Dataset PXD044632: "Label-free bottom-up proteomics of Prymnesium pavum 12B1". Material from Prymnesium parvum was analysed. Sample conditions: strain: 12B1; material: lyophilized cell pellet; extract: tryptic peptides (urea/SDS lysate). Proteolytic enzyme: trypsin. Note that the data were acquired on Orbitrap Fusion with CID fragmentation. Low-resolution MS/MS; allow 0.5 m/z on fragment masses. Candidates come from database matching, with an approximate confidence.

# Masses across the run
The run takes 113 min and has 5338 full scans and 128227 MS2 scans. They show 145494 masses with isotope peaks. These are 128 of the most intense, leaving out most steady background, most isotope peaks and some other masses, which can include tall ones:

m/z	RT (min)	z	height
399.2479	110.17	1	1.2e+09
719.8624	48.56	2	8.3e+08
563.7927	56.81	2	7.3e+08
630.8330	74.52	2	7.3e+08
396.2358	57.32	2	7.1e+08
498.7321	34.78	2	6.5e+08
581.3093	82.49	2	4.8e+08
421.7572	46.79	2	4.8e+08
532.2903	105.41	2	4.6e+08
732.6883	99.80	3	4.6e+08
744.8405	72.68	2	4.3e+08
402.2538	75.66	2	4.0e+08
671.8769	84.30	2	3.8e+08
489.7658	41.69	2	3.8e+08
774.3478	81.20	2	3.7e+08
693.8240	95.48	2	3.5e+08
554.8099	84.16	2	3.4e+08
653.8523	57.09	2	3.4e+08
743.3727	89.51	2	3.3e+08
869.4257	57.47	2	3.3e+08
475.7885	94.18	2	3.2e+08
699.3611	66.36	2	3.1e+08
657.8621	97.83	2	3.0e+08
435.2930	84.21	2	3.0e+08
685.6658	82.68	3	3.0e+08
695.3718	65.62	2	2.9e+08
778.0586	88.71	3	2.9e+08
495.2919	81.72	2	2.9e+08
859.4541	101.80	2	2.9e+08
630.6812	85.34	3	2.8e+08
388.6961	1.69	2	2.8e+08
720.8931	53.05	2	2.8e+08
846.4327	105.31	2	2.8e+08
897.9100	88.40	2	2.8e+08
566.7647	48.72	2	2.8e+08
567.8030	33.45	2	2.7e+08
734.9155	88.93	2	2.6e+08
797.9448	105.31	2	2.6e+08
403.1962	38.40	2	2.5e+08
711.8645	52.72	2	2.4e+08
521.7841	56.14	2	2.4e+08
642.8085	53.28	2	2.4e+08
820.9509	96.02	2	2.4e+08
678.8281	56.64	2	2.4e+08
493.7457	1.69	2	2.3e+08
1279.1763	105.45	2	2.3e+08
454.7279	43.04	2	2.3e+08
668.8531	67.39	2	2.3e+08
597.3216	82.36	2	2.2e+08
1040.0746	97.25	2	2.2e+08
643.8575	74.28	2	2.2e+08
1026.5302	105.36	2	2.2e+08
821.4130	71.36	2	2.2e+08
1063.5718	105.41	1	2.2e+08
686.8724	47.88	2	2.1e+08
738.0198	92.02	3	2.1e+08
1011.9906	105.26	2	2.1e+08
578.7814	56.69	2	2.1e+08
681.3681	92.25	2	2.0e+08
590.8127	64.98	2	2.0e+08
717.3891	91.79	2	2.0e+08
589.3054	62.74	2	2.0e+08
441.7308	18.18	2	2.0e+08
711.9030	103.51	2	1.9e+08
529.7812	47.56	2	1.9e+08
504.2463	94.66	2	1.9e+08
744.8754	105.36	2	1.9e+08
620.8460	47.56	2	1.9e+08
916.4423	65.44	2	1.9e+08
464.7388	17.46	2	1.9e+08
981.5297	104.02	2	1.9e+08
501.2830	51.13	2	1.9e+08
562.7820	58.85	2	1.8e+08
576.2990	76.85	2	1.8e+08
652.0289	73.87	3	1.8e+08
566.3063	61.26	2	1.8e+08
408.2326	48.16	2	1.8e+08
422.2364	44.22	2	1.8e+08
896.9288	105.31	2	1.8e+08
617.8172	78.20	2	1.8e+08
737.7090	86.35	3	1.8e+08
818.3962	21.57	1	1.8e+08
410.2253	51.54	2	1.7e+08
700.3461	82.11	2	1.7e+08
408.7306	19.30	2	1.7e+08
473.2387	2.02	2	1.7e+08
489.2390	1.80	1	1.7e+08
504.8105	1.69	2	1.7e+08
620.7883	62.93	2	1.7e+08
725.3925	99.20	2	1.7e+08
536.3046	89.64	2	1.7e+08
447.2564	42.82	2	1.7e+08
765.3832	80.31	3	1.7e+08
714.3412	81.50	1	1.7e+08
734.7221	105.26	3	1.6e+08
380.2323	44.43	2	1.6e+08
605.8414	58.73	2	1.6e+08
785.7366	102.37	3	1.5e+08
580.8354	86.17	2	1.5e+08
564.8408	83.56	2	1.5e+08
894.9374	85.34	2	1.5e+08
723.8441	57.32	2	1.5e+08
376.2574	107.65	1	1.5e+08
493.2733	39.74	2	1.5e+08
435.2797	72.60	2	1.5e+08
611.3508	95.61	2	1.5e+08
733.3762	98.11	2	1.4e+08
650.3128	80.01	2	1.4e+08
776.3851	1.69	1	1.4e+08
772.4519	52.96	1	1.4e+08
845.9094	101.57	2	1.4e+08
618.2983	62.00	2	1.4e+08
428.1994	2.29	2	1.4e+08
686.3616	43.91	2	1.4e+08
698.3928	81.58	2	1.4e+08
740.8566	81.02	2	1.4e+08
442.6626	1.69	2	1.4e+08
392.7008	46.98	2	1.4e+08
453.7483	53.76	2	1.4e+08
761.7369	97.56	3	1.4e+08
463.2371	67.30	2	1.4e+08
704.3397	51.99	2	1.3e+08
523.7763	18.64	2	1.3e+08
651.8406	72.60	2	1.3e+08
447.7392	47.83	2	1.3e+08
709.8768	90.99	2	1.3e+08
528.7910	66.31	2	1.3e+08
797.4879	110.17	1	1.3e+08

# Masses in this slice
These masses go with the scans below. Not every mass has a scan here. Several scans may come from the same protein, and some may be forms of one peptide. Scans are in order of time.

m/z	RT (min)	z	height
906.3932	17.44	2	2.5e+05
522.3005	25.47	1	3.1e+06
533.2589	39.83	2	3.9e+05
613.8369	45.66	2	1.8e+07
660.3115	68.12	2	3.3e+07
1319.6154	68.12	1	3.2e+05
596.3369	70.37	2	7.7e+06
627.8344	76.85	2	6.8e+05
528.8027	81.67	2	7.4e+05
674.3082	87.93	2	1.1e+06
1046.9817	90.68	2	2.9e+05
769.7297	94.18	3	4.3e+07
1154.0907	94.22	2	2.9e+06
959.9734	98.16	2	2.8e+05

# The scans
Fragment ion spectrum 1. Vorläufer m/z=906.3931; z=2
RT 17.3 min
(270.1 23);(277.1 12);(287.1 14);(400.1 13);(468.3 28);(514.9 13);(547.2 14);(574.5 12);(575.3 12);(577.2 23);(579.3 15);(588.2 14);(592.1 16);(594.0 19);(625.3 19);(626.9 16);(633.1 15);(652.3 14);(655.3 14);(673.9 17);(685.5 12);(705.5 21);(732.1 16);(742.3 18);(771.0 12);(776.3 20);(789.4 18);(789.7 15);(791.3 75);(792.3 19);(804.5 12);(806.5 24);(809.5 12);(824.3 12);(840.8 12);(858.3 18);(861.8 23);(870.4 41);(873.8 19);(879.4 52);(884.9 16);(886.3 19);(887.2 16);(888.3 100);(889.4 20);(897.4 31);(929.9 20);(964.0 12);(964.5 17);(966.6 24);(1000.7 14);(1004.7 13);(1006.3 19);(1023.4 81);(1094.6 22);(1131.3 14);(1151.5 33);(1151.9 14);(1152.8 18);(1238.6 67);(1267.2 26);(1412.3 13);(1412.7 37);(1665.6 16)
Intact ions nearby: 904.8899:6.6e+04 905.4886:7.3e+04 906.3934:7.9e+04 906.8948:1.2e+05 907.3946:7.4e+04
Top hit: AQEASSSGAGSSSASDGVEK
Est. probability: 0.99
Other candidates: none found
From: ubiquitinyl hydrolase 1 (AB1Y20_007714, A0AB34IVU8)
Fragment assignments: y11 at 1023.4, y14 at 1238.6, y9 at 879.4, y16 at 1412.7, y13 at 1151.5, precursor-H2O++ at 897.4, y10 at 966.6, y12 at 1094.6, y7 at 705.5, b9 at 789.4, y17++ at 742.3, y5 at 547.2, b4 at 400.1

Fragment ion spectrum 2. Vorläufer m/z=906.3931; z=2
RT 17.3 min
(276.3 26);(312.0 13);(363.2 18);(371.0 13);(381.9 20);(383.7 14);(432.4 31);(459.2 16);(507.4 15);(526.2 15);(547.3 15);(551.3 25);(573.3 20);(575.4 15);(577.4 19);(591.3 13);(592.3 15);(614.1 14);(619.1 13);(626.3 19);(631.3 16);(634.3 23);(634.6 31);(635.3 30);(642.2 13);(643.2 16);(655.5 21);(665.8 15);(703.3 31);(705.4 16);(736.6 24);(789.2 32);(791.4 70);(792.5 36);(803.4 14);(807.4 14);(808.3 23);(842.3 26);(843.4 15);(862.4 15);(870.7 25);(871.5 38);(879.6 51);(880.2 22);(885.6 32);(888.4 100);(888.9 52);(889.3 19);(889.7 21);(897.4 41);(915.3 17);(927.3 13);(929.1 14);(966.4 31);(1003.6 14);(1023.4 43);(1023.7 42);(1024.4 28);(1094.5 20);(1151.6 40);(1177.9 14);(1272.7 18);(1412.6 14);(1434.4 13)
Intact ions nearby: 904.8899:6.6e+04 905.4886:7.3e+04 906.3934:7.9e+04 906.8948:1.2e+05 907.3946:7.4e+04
Same precursor as scan 1 and at about the same time. The peaks in common include scan 1's y5, y7, y9, y10, y11, y12, y13 and y16.
Top hit: AQEASSSGAGSSSASDGVEK
Est. probability: 0.99
Other candidates: none found
From: ubiquitinyl hydrolase 1 (AB1Y20_007714, A0AB34IVU8)
Fragment assignments: y9 at 879.6, y11 at 1023.4, precursor-H2O++ at 897.4, y13 at 1151.6, b9 at 789.2, y4 at 432.4, y10 at 966.4, y6 at 634.6, y2 at 276.3, y12 at 1094.5, a5 at 459.2, y7 at 705.4, b7-H2O at 643.2, y5 at 547.3, y16 at 1412.6, b12-NH3 at 1003.6

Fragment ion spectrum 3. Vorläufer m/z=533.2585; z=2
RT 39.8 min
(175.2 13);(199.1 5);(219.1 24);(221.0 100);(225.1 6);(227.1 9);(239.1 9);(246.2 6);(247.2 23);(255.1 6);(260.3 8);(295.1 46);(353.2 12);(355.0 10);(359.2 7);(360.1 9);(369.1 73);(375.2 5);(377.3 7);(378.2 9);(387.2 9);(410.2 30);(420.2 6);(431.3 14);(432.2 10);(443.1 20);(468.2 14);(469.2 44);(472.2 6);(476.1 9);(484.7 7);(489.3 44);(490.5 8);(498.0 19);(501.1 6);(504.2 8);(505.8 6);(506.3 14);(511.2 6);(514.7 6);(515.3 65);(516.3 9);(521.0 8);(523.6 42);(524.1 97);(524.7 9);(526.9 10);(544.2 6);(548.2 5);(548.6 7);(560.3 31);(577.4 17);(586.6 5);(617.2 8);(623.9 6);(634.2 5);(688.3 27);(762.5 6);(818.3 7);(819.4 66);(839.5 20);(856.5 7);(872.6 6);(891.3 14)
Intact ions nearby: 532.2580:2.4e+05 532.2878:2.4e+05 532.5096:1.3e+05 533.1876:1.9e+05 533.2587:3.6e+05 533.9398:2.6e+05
Top hit: FVMQAGGAER
Est. probability: 0.99
Other candidates: none found
From: ubiquitinyl hydrolase 1 (AB1Y20_007714, A0AB34IVU8)
Fragment assignments: precursor-H2O++ at 524.1, y8 at 819.4, y5 at 489.3, y6 at 560.3, y8++ at 410.2, y7 at 688.3, a2 at 219.1, b2 at 247.2, b5 at 577.4, b9 at 891.3, b4 at 506.3, y1 at 175.2, y4 at 432.2, b3 at 378.2, b3-H2O at 360.1, b6-NH3 at 617.2, y5-NH3 at 472.2, b8 at 762.5, y3 at 375.2, b6 at 634.2

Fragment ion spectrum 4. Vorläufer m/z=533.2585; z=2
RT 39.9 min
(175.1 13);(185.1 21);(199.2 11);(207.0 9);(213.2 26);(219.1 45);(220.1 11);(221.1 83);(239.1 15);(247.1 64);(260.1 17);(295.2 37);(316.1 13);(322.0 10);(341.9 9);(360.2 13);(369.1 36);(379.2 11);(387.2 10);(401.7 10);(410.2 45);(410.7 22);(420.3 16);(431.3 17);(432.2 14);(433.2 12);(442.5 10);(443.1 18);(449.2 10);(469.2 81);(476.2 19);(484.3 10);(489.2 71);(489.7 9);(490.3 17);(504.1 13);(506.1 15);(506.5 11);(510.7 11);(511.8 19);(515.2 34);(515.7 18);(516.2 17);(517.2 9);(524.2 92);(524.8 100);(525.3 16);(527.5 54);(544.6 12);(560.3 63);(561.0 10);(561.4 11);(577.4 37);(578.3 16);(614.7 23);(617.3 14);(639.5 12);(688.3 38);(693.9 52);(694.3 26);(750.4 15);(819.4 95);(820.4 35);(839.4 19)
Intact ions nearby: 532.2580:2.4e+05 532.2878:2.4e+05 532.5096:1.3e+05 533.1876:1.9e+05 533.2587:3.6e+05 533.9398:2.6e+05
The same precursor as scan 3 and at about the same time. The peaks in common include that scan's b5, y1, y4, y5, y6, y7, y8 and y8++.
Top hit: FVMQAGGAER
Est. probability: 0.99
Other candidates: none found
From: ubiquitinyl hydrolase 1 (AB1Y20_007714, A0AB34IVU8)
Fragment assignments: y8 at 819.4, precursor-H2O++ at 524.2, y5 at 489.2, b2 at 247.1, y6 at 560.3, y8++ at 410.2, a2 at 219.1, y7 at 688.3, b5 at 577.4, y8 isotope at 820.4, b5 isotope at 578.3, b4 at 506.1, y4 at 432.2, y1 at 175.1, b3-H2O at 360.2

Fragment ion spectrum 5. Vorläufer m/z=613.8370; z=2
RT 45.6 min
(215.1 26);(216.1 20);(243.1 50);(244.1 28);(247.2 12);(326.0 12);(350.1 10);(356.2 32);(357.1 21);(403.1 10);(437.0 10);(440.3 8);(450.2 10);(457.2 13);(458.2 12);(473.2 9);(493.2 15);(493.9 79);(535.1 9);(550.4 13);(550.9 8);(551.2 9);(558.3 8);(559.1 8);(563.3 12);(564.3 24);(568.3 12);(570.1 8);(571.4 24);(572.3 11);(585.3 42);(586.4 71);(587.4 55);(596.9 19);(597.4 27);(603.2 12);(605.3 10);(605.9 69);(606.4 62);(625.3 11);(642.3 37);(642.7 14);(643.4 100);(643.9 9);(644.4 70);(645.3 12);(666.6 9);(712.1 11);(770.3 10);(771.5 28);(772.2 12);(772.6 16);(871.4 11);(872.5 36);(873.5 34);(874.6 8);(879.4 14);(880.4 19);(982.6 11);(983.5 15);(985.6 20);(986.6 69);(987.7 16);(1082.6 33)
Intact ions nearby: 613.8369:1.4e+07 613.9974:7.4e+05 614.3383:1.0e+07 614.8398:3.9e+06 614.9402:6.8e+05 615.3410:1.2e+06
Top hit: IELTQGPNQVK
Est. probability: 0.90
Other candidates: none found
From: Uncharacterized protein (AB1Y20_016722, A0AB34IBW7)
Fragment assignments: b2 at 243.1, y5 at 585.3, y6 at 642.3, b3 at 356.2, a2 at 215.1, b4 at 457.2, b5-NH3 or y5-NH3 at 568.3, b6-NH3 or y6-NH3 at 625.3, y8 at 871.4, y7 at 770.3, b4-NH3 at 440.3

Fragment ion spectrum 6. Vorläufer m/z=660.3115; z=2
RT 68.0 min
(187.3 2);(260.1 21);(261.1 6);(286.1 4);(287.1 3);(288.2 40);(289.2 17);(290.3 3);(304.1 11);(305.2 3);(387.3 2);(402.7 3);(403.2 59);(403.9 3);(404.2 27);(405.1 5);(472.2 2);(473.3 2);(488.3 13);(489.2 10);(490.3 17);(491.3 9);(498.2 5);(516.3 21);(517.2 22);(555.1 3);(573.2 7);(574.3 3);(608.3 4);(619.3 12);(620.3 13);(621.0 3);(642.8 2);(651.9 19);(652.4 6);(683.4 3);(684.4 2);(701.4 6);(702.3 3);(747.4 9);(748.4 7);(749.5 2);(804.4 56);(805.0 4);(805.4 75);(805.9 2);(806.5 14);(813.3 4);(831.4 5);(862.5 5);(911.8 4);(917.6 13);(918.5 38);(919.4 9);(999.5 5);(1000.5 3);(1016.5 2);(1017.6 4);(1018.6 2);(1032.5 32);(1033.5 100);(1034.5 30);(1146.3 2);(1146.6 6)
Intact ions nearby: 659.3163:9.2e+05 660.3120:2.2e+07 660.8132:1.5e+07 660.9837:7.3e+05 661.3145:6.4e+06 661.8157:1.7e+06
Top hit: TWDIGQESVER
Est. probability: 0.99
Other candidates: none found
From: Uncharacterized protein (AB1Y20_016722, A0AB34IBW7)
Fragment assignments: b3 or y3 at 403.2, y7 at 804.4, b2 at 288.2, y9 at 1032.5, y9++ at 517.2, a2 at 260.1, b4 at 516.3, y4 at 490.3, y8 at 917.6, a4 at 488.3, y5 at 619.3, y2 at 304.1, y6 at 747.4, b5 at 573.2, b6 at 701.4, b4-H2O at 498.2, b9-NH3 at 999.5, y2-H2O at 286.1, b7-NH3 at 813.3, b6 isotope at 702.3, b9-NH3 isotope at 1000.5, y7++ at 402.7, b6-H2O at 683.4, b9 at 1016.5, y4-H2O at 472.2

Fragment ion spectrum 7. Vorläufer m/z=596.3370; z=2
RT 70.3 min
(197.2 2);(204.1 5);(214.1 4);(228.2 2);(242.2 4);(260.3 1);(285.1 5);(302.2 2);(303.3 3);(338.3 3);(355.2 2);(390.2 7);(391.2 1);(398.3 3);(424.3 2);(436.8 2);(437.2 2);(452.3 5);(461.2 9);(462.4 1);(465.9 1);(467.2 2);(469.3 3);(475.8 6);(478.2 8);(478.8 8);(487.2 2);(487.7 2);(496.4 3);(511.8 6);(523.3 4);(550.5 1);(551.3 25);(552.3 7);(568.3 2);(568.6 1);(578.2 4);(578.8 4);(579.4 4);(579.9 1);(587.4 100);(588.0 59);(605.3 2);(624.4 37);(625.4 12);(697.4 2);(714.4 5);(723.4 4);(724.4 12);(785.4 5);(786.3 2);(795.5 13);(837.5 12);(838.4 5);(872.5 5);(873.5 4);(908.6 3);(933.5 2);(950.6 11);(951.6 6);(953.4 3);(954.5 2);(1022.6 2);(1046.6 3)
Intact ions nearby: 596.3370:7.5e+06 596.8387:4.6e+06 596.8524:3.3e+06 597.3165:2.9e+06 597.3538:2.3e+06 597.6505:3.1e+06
Top hit: QIINVYASVGK
Est. probability: 0.99
Other candidates: none found
From: Uncharacterized protein (AB1Y20_016722, A0AB34IBW7)
Fragment assignments: precursor-H2O++ at 587.4, y6 at 624.4, b5-NH3 at 551.3, y6 isotope at 625.4, y8 at 837.5, y9 at 950.6, y5 at 461.2, y4 at 390.2, b5-NH3 isotope at 552.3, y9++ at 475.8, y9 isotope at 951.6, b8-NH3 at 872.5, b4-NH3 at 452.3, b7-NH3 at 785.4, y2 at 204.1, b6-NH3 at 714.4, y8 isotope at 838.4, b2 at 242.2, y7 at 723.4, a2 at 214.1, b3-NH3 at 338.3, y3 at 303.3, b4 at 469.3, y10-NH3 at 1046.6, y9-NH3 at 933.5, b7-NH3 isotope at 786.3, y5 isotope at 462.4, y4 isotope at 391.2

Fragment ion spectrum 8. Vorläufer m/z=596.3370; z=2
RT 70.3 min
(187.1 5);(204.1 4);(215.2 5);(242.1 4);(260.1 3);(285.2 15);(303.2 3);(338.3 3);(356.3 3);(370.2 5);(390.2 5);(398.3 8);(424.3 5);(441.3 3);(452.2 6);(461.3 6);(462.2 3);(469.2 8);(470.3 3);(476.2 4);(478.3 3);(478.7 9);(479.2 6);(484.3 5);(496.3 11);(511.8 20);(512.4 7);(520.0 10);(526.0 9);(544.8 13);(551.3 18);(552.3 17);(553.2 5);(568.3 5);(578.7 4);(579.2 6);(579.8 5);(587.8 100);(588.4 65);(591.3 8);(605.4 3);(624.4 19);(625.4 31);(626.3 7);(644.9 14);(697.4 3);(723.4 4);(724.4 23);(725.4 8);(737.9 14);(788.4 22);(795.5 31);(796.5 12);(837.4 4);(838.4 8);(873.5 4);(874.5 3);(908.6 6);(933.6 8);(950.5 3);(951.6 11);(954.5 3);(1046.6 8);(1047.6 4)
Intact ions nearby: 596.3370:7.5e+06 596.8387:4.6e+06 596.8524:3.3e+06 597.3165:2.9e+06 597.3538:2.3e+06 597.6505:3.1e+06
Same precursor as scan 7 and at about the same time. The peaks in common include that scan's y2, y3, y4, y5, y6, y7, y8 and y9.
Top hit: QIINVYASVGK
Est. probability: 0.99
Other candidates: none found
From: Uncharacterized protein (AB1Y20_016722, A0AB34IBW7)
Fragment assignments: precursor-H2O++ at 587.8, y6 at 624.4, b5-NH3 at 551.3, y3-H2O at 285.2, y10-NH3 at 1046.6, y9-NH3 at 933.6, b4 at 469.2, b4-NH3 at 452.2, y5 at 461.3, y2-NH3 at 187.1, b5 at 568.3, y4 at 390.2, y2 at 204.1, y7 at 723.4, y8 at 837.4, b2 at 242.1, y10-NH3 isotope at 1047.6, y9 at 950.5, b4 isotope at 470.3, y3 at 303.2, a4 at 441.3, b3-NH3 at 338.3

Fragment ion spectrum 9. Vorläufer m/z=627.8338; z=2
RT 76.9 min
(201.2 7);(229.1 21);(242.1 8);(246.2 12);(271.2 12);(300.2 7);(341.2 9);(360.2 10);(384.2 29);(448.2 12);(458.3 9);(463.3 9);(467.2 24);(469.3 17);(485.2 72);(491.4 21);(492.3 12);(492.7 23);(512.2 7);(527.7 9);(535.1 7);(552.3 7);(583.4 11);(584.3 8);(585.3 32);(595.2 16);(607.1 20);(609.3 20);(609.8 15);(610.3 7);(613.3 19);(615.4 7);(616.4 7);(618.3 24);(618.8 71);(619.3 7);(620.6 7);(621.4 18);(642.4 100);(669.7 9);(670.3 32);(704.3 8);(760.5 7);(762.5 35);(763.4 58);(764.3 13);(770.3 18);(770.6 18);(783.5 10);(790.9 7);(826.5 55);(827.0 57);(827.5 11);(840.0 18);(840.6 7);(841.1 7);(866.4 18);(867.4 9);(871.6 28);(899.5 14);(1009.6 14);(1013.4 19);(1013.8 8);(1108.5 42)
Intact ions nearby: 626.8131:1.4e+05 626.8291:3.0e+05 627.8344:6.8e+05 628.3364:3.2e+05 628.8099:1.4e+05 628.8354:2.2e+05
Relative to scan 5, the neutral mass is about 27.99 Da heavier. Shared peaks include that scan's y5, y6 and y7. Shifted by that mass: scan 5's b2 to 271.2, b3 to 384.2, b4 to 485.2.
Top hit: (+27.99)-IELTQGPNQVK
Est. probability: 0.90
Other candidates: none found
From: Uncharacterized protein (AB1Y20_016722, A0AB34IBW7)
Fragment assignments: y6 at 642.4, b4 at 485.2, precursor-H2O++ at 618.8, b10 at 1108.5, b6 at 670.3, y5 at 585.3, b3 at 384.2, b4-H2O at 467.2, y9++ at 492.7, y2-NH3 at 229.1, b5 at 613.3, y7 at 770.3, b5-H2O at 595.2, b9 at 1009.6, y2 at 246.2, b2 at 271.2

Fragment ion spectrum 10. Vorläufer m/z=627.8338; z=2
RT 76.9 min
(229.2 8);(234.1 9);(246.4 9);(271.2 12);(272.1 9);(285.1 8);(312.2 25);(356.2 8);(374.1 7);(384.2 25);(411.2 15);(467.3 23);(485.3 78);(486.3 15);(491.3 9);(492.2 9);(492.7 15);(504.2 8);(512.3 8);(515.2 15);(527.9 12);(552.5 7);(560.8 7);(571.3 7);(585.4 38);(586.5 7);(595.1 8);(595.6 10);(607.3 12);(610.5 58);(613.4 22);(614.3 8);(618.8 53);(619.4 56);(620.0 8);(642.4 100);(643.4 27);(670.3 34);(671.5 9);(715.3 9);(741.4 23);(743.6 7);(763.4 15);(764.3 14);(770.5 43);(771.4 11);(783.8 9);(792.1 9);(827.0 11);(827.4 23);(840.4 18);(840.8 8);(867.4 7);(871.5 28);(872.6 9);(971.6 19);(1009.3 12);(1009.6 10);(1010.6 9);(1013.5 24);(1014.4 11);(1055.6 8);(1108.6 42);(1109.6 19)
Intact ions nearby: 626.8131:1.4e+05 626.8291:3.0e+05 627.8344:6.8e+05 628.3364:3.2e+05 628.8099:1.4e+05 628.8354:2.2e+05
The same precursor as scan 9 and at about the same time. Shared peaks include scan 9's b4, b5, b6, b9, b10, y5, y6 and y7.
Top hit: (+27.99)-IELTQGPNQVK
Est. probability: 0.90
Other candidates: none found
From: Uncharacterized protein (AB1Y20_016722, A0AB34IBW7)
Fragment assignments: y6 at 642.4, b4 at 485.3, precursor-H2O++ at 618.8, y7 at 770.5, b10 at 1108.6, y5 at 585.4, b6 at 670.3, y8 at 871.5, y6 isotope at 643.4, b3 at 384.2, b4-H2O at 467.3, b5 at 613.4, b10 isotope at 1109.6, b4 isotope at 486.3, b2 at 271.2, y7 isotope at 771.4, b9 at 1009.6, y8 isotope at 872.6, y2-NH3 at 229.2, b5 isotope at 614.3, y3 at 374.1, y5 isotope at 586.5

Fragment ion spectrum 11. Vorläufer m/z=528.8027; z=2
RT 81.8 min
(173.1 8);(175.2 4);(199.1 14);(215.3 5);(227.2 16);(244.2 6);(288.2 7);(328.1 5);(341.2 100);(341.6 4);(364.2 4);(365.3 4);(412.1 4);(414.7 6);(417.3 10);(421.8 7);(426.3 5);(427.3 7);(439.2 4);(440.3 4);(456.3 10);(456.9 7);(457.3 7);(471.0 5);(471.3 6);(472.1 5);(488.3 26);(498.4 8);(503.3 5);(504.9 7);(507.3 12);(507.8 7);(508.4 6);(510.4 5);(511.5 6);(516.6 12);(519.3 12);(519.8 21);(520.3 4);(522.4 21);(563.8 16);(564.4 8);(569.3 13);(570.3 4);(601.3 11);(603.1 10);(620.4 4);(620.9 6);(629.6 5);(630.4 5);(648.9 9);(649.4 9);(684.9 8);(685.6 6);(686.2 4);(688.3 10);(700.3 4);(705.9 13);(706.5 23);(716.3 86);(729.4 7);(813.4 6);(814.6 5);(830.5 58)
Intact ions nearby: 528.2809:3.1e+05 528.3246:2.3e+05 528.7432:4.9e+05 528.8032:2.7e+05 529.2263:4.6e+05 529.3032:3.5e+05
Top hit: LLNDLAELR
Est. probability: 0.99
Other candidates: none found
From: ubiquitinyl hydrolase 1 (AB1Y20_007714, A0AB34IVU8)
Fragment assignments: b3 at 341.2, y6 at 716.3, y7 at 830.5, y4 at 488.3, precursor-H2O++ at 519.8, b2 at 227.2, a2 at 199.1, b5 at 569.3, y5 at 601.3, b4 at 456.3, y3 at 417.3, y2 at 288.2, y7-NH3 at 813.4, y4-NH3 at 471.3, b5 isotope at 570.3, y1 at 175.2, b4-NH3 at 439.2

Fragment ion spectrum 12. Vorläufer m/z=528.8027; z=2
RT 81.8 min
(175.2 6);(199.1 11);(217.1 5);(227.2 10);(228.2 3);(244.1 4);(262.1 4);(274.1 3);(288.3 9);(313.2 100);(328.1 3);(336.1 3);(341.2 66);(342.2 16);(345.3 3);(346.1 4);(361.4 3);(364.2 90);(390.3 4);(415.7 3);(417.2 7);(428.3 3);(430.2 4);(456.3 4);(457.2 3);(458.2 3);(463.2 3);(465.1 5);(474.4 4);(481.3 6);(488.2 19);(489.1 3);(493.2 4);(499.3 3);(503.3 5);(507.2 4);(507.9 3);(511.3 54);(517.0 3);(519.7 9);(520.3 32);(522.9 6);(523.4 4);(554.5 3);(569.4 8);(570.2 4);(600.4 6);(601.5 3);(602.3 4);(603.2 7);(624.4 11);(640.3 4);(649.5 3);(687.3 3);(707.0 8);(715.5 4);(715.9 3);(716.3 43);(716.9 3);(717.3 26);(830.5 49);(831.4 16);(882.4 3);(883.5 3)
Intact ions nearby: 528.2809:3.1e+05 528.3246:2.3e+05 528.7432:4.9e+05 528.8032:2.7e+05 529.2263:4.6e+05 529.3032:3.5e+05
Same precursor as scan 11 and at about the same time. Shared peaks include that scan's b4, b5, y1, y2, y3, y4, y6 and y7.
Top hit: LLNDLAELR
Est. probability: 0.99
Other candidates: none found
From: ubiquitinyl hydrolase 1 (AB1Y20_007714, A0AB34IVU8)
Fragment assignments: a3 at 313.2, b3 at 341.2, y7 at 830.5, y6 at 716.3, y4 at 488.2, y7 isotope at 831.4, a2 at 199.1, b2 at 227.2, y2 at 288.3, precursor-H2O++ at 519.7, b5 at 569.4, y3 at 417.2, y1 at 175.2, b4 at 456.3, b6 at 640.3, y4 isotope at 489.1, b8 at 882.4

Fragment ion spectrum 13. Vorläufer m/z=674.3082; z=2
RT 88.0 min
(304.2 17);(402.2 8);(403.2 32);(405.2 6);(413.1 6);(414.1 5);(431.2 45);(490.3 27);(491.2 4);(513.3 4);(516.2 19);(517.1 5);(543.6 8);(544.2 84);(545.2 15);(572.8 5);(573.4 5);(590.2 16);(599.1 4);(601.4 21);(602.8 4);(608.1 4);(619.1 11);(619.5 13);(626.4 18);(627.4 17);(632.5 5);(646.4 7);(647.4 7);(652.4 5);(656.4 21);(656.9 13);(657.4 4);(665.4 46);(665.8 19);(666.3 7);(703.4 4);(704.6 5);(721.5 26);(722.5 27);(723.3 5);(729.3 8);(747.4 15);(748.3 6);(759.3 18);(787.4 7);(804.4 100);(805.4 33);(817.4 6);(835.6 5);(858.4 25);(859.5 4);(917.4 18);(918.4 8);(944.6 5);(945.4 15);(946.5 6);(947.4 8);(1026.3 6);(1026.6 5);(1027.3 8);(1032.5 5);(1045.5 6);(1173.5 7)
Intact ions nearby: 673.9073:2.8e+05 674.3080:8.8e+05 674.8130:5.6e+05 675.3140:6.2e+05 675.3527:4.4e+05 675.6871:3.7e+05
Relative to scan 6, the neutral mass is about 27.99 Da heavier. Shared peaks include scan 6's y2, y4, y5, y6, y7, y8 and y9. Shifted by that mass: scan 6's b4 to 544.2, b5 to 601.4, b6 to 729.3.
Top hit: (+27.99)-TWDIGQESVER
Est. probability: 0.90
Other candidates: none found
From: Uncharacterized protein (AB1Y20_016722, A0AB34IBW7)
Fragment assignments: y7 at 804.4, b4 at 544.2, precursor-H2O++ at 665.4, b3 at 431.2, y7 isotope at 805.4, y3 at 403.2, y4 at 490.3, b7 at 858.4, b5 at 601.4, a4 at 516.2, y8 at 917.4, y2 at 304.2, b8 at 945.4, b4 isotope at 545.2, y6 at 747.4, y5 at 619.5, b6 at 729.3, y8 isotope at 918.4, b10 at 1173.5, y7-NH3 at 787.4, y6 isotope at 748.3, b8 isotope at 946.5, b3-H2O at 413.1, y9 at 1032.5, a5 at 573.4, y4 isotope at 491.2, b7 isotope at 859.5

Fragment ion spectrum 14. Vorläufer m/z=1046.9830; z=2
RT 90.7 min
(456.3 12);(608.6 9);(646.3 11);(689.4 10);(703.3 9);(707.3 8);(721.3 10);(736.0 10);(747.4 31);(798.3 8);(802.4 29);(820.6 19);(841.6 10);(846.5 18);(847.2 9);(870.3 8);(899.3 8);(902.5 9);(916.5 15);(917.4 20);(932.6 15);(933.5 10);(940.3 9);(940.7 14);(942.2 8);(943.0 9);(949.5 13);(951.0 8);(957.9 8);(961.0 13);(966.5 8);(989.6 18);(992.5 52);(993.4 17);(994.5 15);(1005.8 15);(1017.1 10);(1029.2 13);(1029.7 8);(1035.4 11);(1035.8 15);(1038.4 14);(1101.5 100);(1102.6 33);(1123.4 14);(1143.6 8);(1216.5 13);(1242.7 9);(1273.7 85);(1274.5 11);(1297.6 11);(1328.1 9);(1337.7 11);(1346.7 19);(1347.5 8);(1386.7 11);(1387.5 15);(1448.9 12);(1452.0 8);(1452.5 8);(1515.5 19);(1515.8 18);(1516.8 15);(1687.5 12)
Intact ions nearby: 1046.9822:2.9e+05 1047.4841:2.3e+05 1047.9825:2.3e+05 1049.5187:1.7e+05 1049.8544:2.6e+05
Top hit: FDDTVELGDPSAVTQDDLR
Est. probability: 0.99
Other candidates: none found
From: ubiquitinyl hydrolase 1 (AB1Y20_007714, A0AB34IVU8)
Fragment assignments: y10 at 1101.5, y12 at 1273.7, b9 at 992.5, y10 isotope at 1102.6, y6 at 747.4, b7-H2O at 802.4, y8 at 917.4, b13 at 1346.7, y7 at 846.5, y14 at 1515.8, b9 isotope at 993.4, y14 isotope at 1516.8, y13 at 1386.7, y5 at 646.3, y12 isotope at 1274.5, b6-H2O at 689.4, b6 at 707.3

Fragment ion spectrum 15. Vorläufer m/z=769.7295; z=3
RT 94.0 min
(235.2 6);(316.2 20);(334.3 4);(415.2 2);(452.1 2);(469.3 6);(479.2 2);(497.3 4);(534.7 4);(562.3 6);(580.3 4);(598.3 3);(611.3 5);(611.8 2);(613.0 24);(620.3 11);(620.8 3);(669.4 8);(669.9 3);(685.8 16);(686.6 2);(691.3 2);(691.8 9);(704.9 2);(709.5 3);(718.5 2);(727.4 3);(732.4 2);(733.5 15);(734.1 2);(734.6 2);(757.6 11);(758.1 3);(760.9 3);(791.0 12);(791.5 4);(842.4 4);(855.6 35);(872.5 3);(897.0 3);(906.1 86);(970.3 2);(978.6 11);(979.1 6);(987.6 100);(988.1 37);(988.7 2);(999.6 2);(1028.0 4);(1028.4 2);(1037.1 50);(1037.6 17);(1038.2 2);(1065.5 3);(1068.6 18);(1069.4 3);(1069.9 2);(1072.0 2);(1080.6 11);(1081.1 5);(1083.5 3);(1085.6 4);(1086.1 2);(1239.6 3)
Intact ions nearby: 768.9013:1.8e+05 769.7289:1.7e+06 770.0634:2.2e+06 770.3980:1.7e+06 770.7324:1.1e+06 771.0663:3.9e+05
Top hit: FSVYTEDGAIRPVDAVLETPK
Est. probability: 0.99
Other candidates: none found
From: Uncharacterized protein (AB1Y20_016722, A0AB34IBW7)
Fragment assignments: y18++ at 987.6, y17++ at 906.1, y19++ at 1037.1, y16++ at 855.6, y11++ at 613.0, b3-H2O at 316.2, y10 at 1068.6, y19-H2O+++ at 685.8, y14++ at 733.5, y15++ at 791.0, y18-H2O++ at 978.6, b11++ at 620.3, y20++ at 1080.6, y7 at 757.6, y19+++ at 691.8, b2 at 235.2, b7 at 842.4, b4 at 497.3, b3 at 334.3, b5-H2O at 580.3, b10-H2O at 1065.5, y8 at 872.5, b6 at 727.4, b10 at 1083.5, y10 isotope at 1069.4, b5 at 598.3, b11 at 1239.6, b4-H2O at 479.2, b13++ at 718.5

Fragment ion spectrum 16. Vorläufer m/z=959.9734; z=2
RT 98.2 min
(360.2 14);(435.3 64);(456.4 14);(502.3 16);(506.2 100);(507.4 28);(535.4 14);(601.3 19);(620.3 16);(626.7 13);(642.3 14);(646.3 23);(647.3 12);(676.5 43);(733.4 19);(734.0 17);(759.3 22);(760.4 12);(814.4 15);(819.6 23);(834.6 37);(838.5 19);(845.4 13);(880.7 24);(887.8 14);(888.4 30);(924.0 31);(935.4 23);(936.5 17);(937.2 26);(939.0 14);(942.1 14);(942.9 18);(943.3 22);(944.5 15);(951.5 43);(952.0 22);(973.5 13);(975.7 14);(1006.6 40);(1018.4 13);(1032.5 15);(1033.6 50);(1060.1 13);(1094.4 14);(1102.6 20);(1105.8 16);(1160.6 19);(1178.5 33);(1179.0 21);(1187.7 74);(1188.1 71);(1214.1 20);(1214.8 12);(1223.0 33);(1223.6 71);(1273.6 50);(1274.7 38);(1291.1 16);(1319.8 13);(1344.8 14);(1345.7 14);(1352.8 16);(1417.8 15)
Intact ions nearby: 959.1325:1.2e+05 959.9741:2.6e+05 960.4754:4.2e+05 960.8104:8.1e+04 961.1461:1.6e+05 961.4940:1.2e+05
Top hit: GADPYAALQGSESAVDVLR
Est. probability: 0.99
Other candidates: none found
From: ubiquitinyl hydrolase 1 (AB1Y20_007714, A0AB34IVU8)
Fragment assignments: y12 at 1273.6, y12 isotope at 1274.7, y8 at 888.4, b7 at 646.3, b8 or y7 at 759.3, y5 at 601.3, y16++ at 838.5, y11 at 1160.6, y4 at 502.3, y10 at 1032.5, b15 at 1417.8, y13 isotope at 1345.7, y13 at 1344.8, b7 isotope at 647.3

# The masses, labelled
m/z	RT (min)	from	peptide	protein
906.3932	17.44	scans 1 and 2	AQEASSSGAGSSSASDGVEK	ubiquitinyl hydrolase 1 (A0AB34IVU8)
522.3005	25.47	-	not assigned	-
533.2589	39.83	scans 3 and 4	FVMQAGGAER	ubiquitinyl hydrolase 1 (A0AB34IVU8)
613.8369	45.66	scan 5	IELTQGPNQVK	Uncharacterized protein (A0AB34IBW7)
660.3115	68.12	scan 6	TWDIGQESVER	Uncharacterized protein (A0AB34IBW7)
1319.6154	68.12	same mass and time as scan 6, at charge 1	TWDIGQESVER	Uncharacterized protein (A0AB34IBW7)
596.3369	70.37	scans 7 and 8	QIINVYASVGK	Uncharacterized protein (A0AB34IBW7)
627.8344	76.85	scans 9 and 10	(+27.99)-IELTQGPNQVK	Uncharacterized protein (A0AB34IBW7)
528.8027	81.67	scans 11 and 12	LLNDLAELR	ubiquitinyl hydrolase 1 (A0AB34IVU8)
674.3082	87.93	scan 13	(+27.99)-TWDIGQESVER	Uncharacterized protein (A0AB34IBW7)
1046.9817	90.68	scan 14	FDDTVELGDPSAVTQDDLR	ubiquitinyl hydrolase 1 (A0AB34IVU8)
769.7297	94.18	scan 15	FSVYTEDGAIRPVDAVLETPK	Uncharacterized protein (A0AB34IBW7)
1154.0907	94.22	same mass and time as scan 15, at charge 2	FSVYTEDGAIRPVDAVLETPK	Uncharacterized protein (A0AB34IBW7)
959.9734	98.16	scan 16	GADPYAALQGSESAVDVLR	ubiquitinyl hydrolase 1 (A0AB34IVU8)

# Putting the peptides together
- Scans 1, 2, 3, 4, 11, 12, 14 and 16: 5 peptides of ubiquitinyl hydrolase 1 (AB1Y20_007714, A0AB34IVU8). These scans cover residues 131-150, 673-682, 2146-2164, 2990-2998 and 5518-5536 of its 5739 residues.
- Scans 5, 6, 7, 8, 9, 10, 13 and 15: 4 peptides of Uncharacterized protein (AB1Y20_016722, A0AB34IBW7). These scans cover residues 61-71, 100-120 and 193-214 of its 268 residues.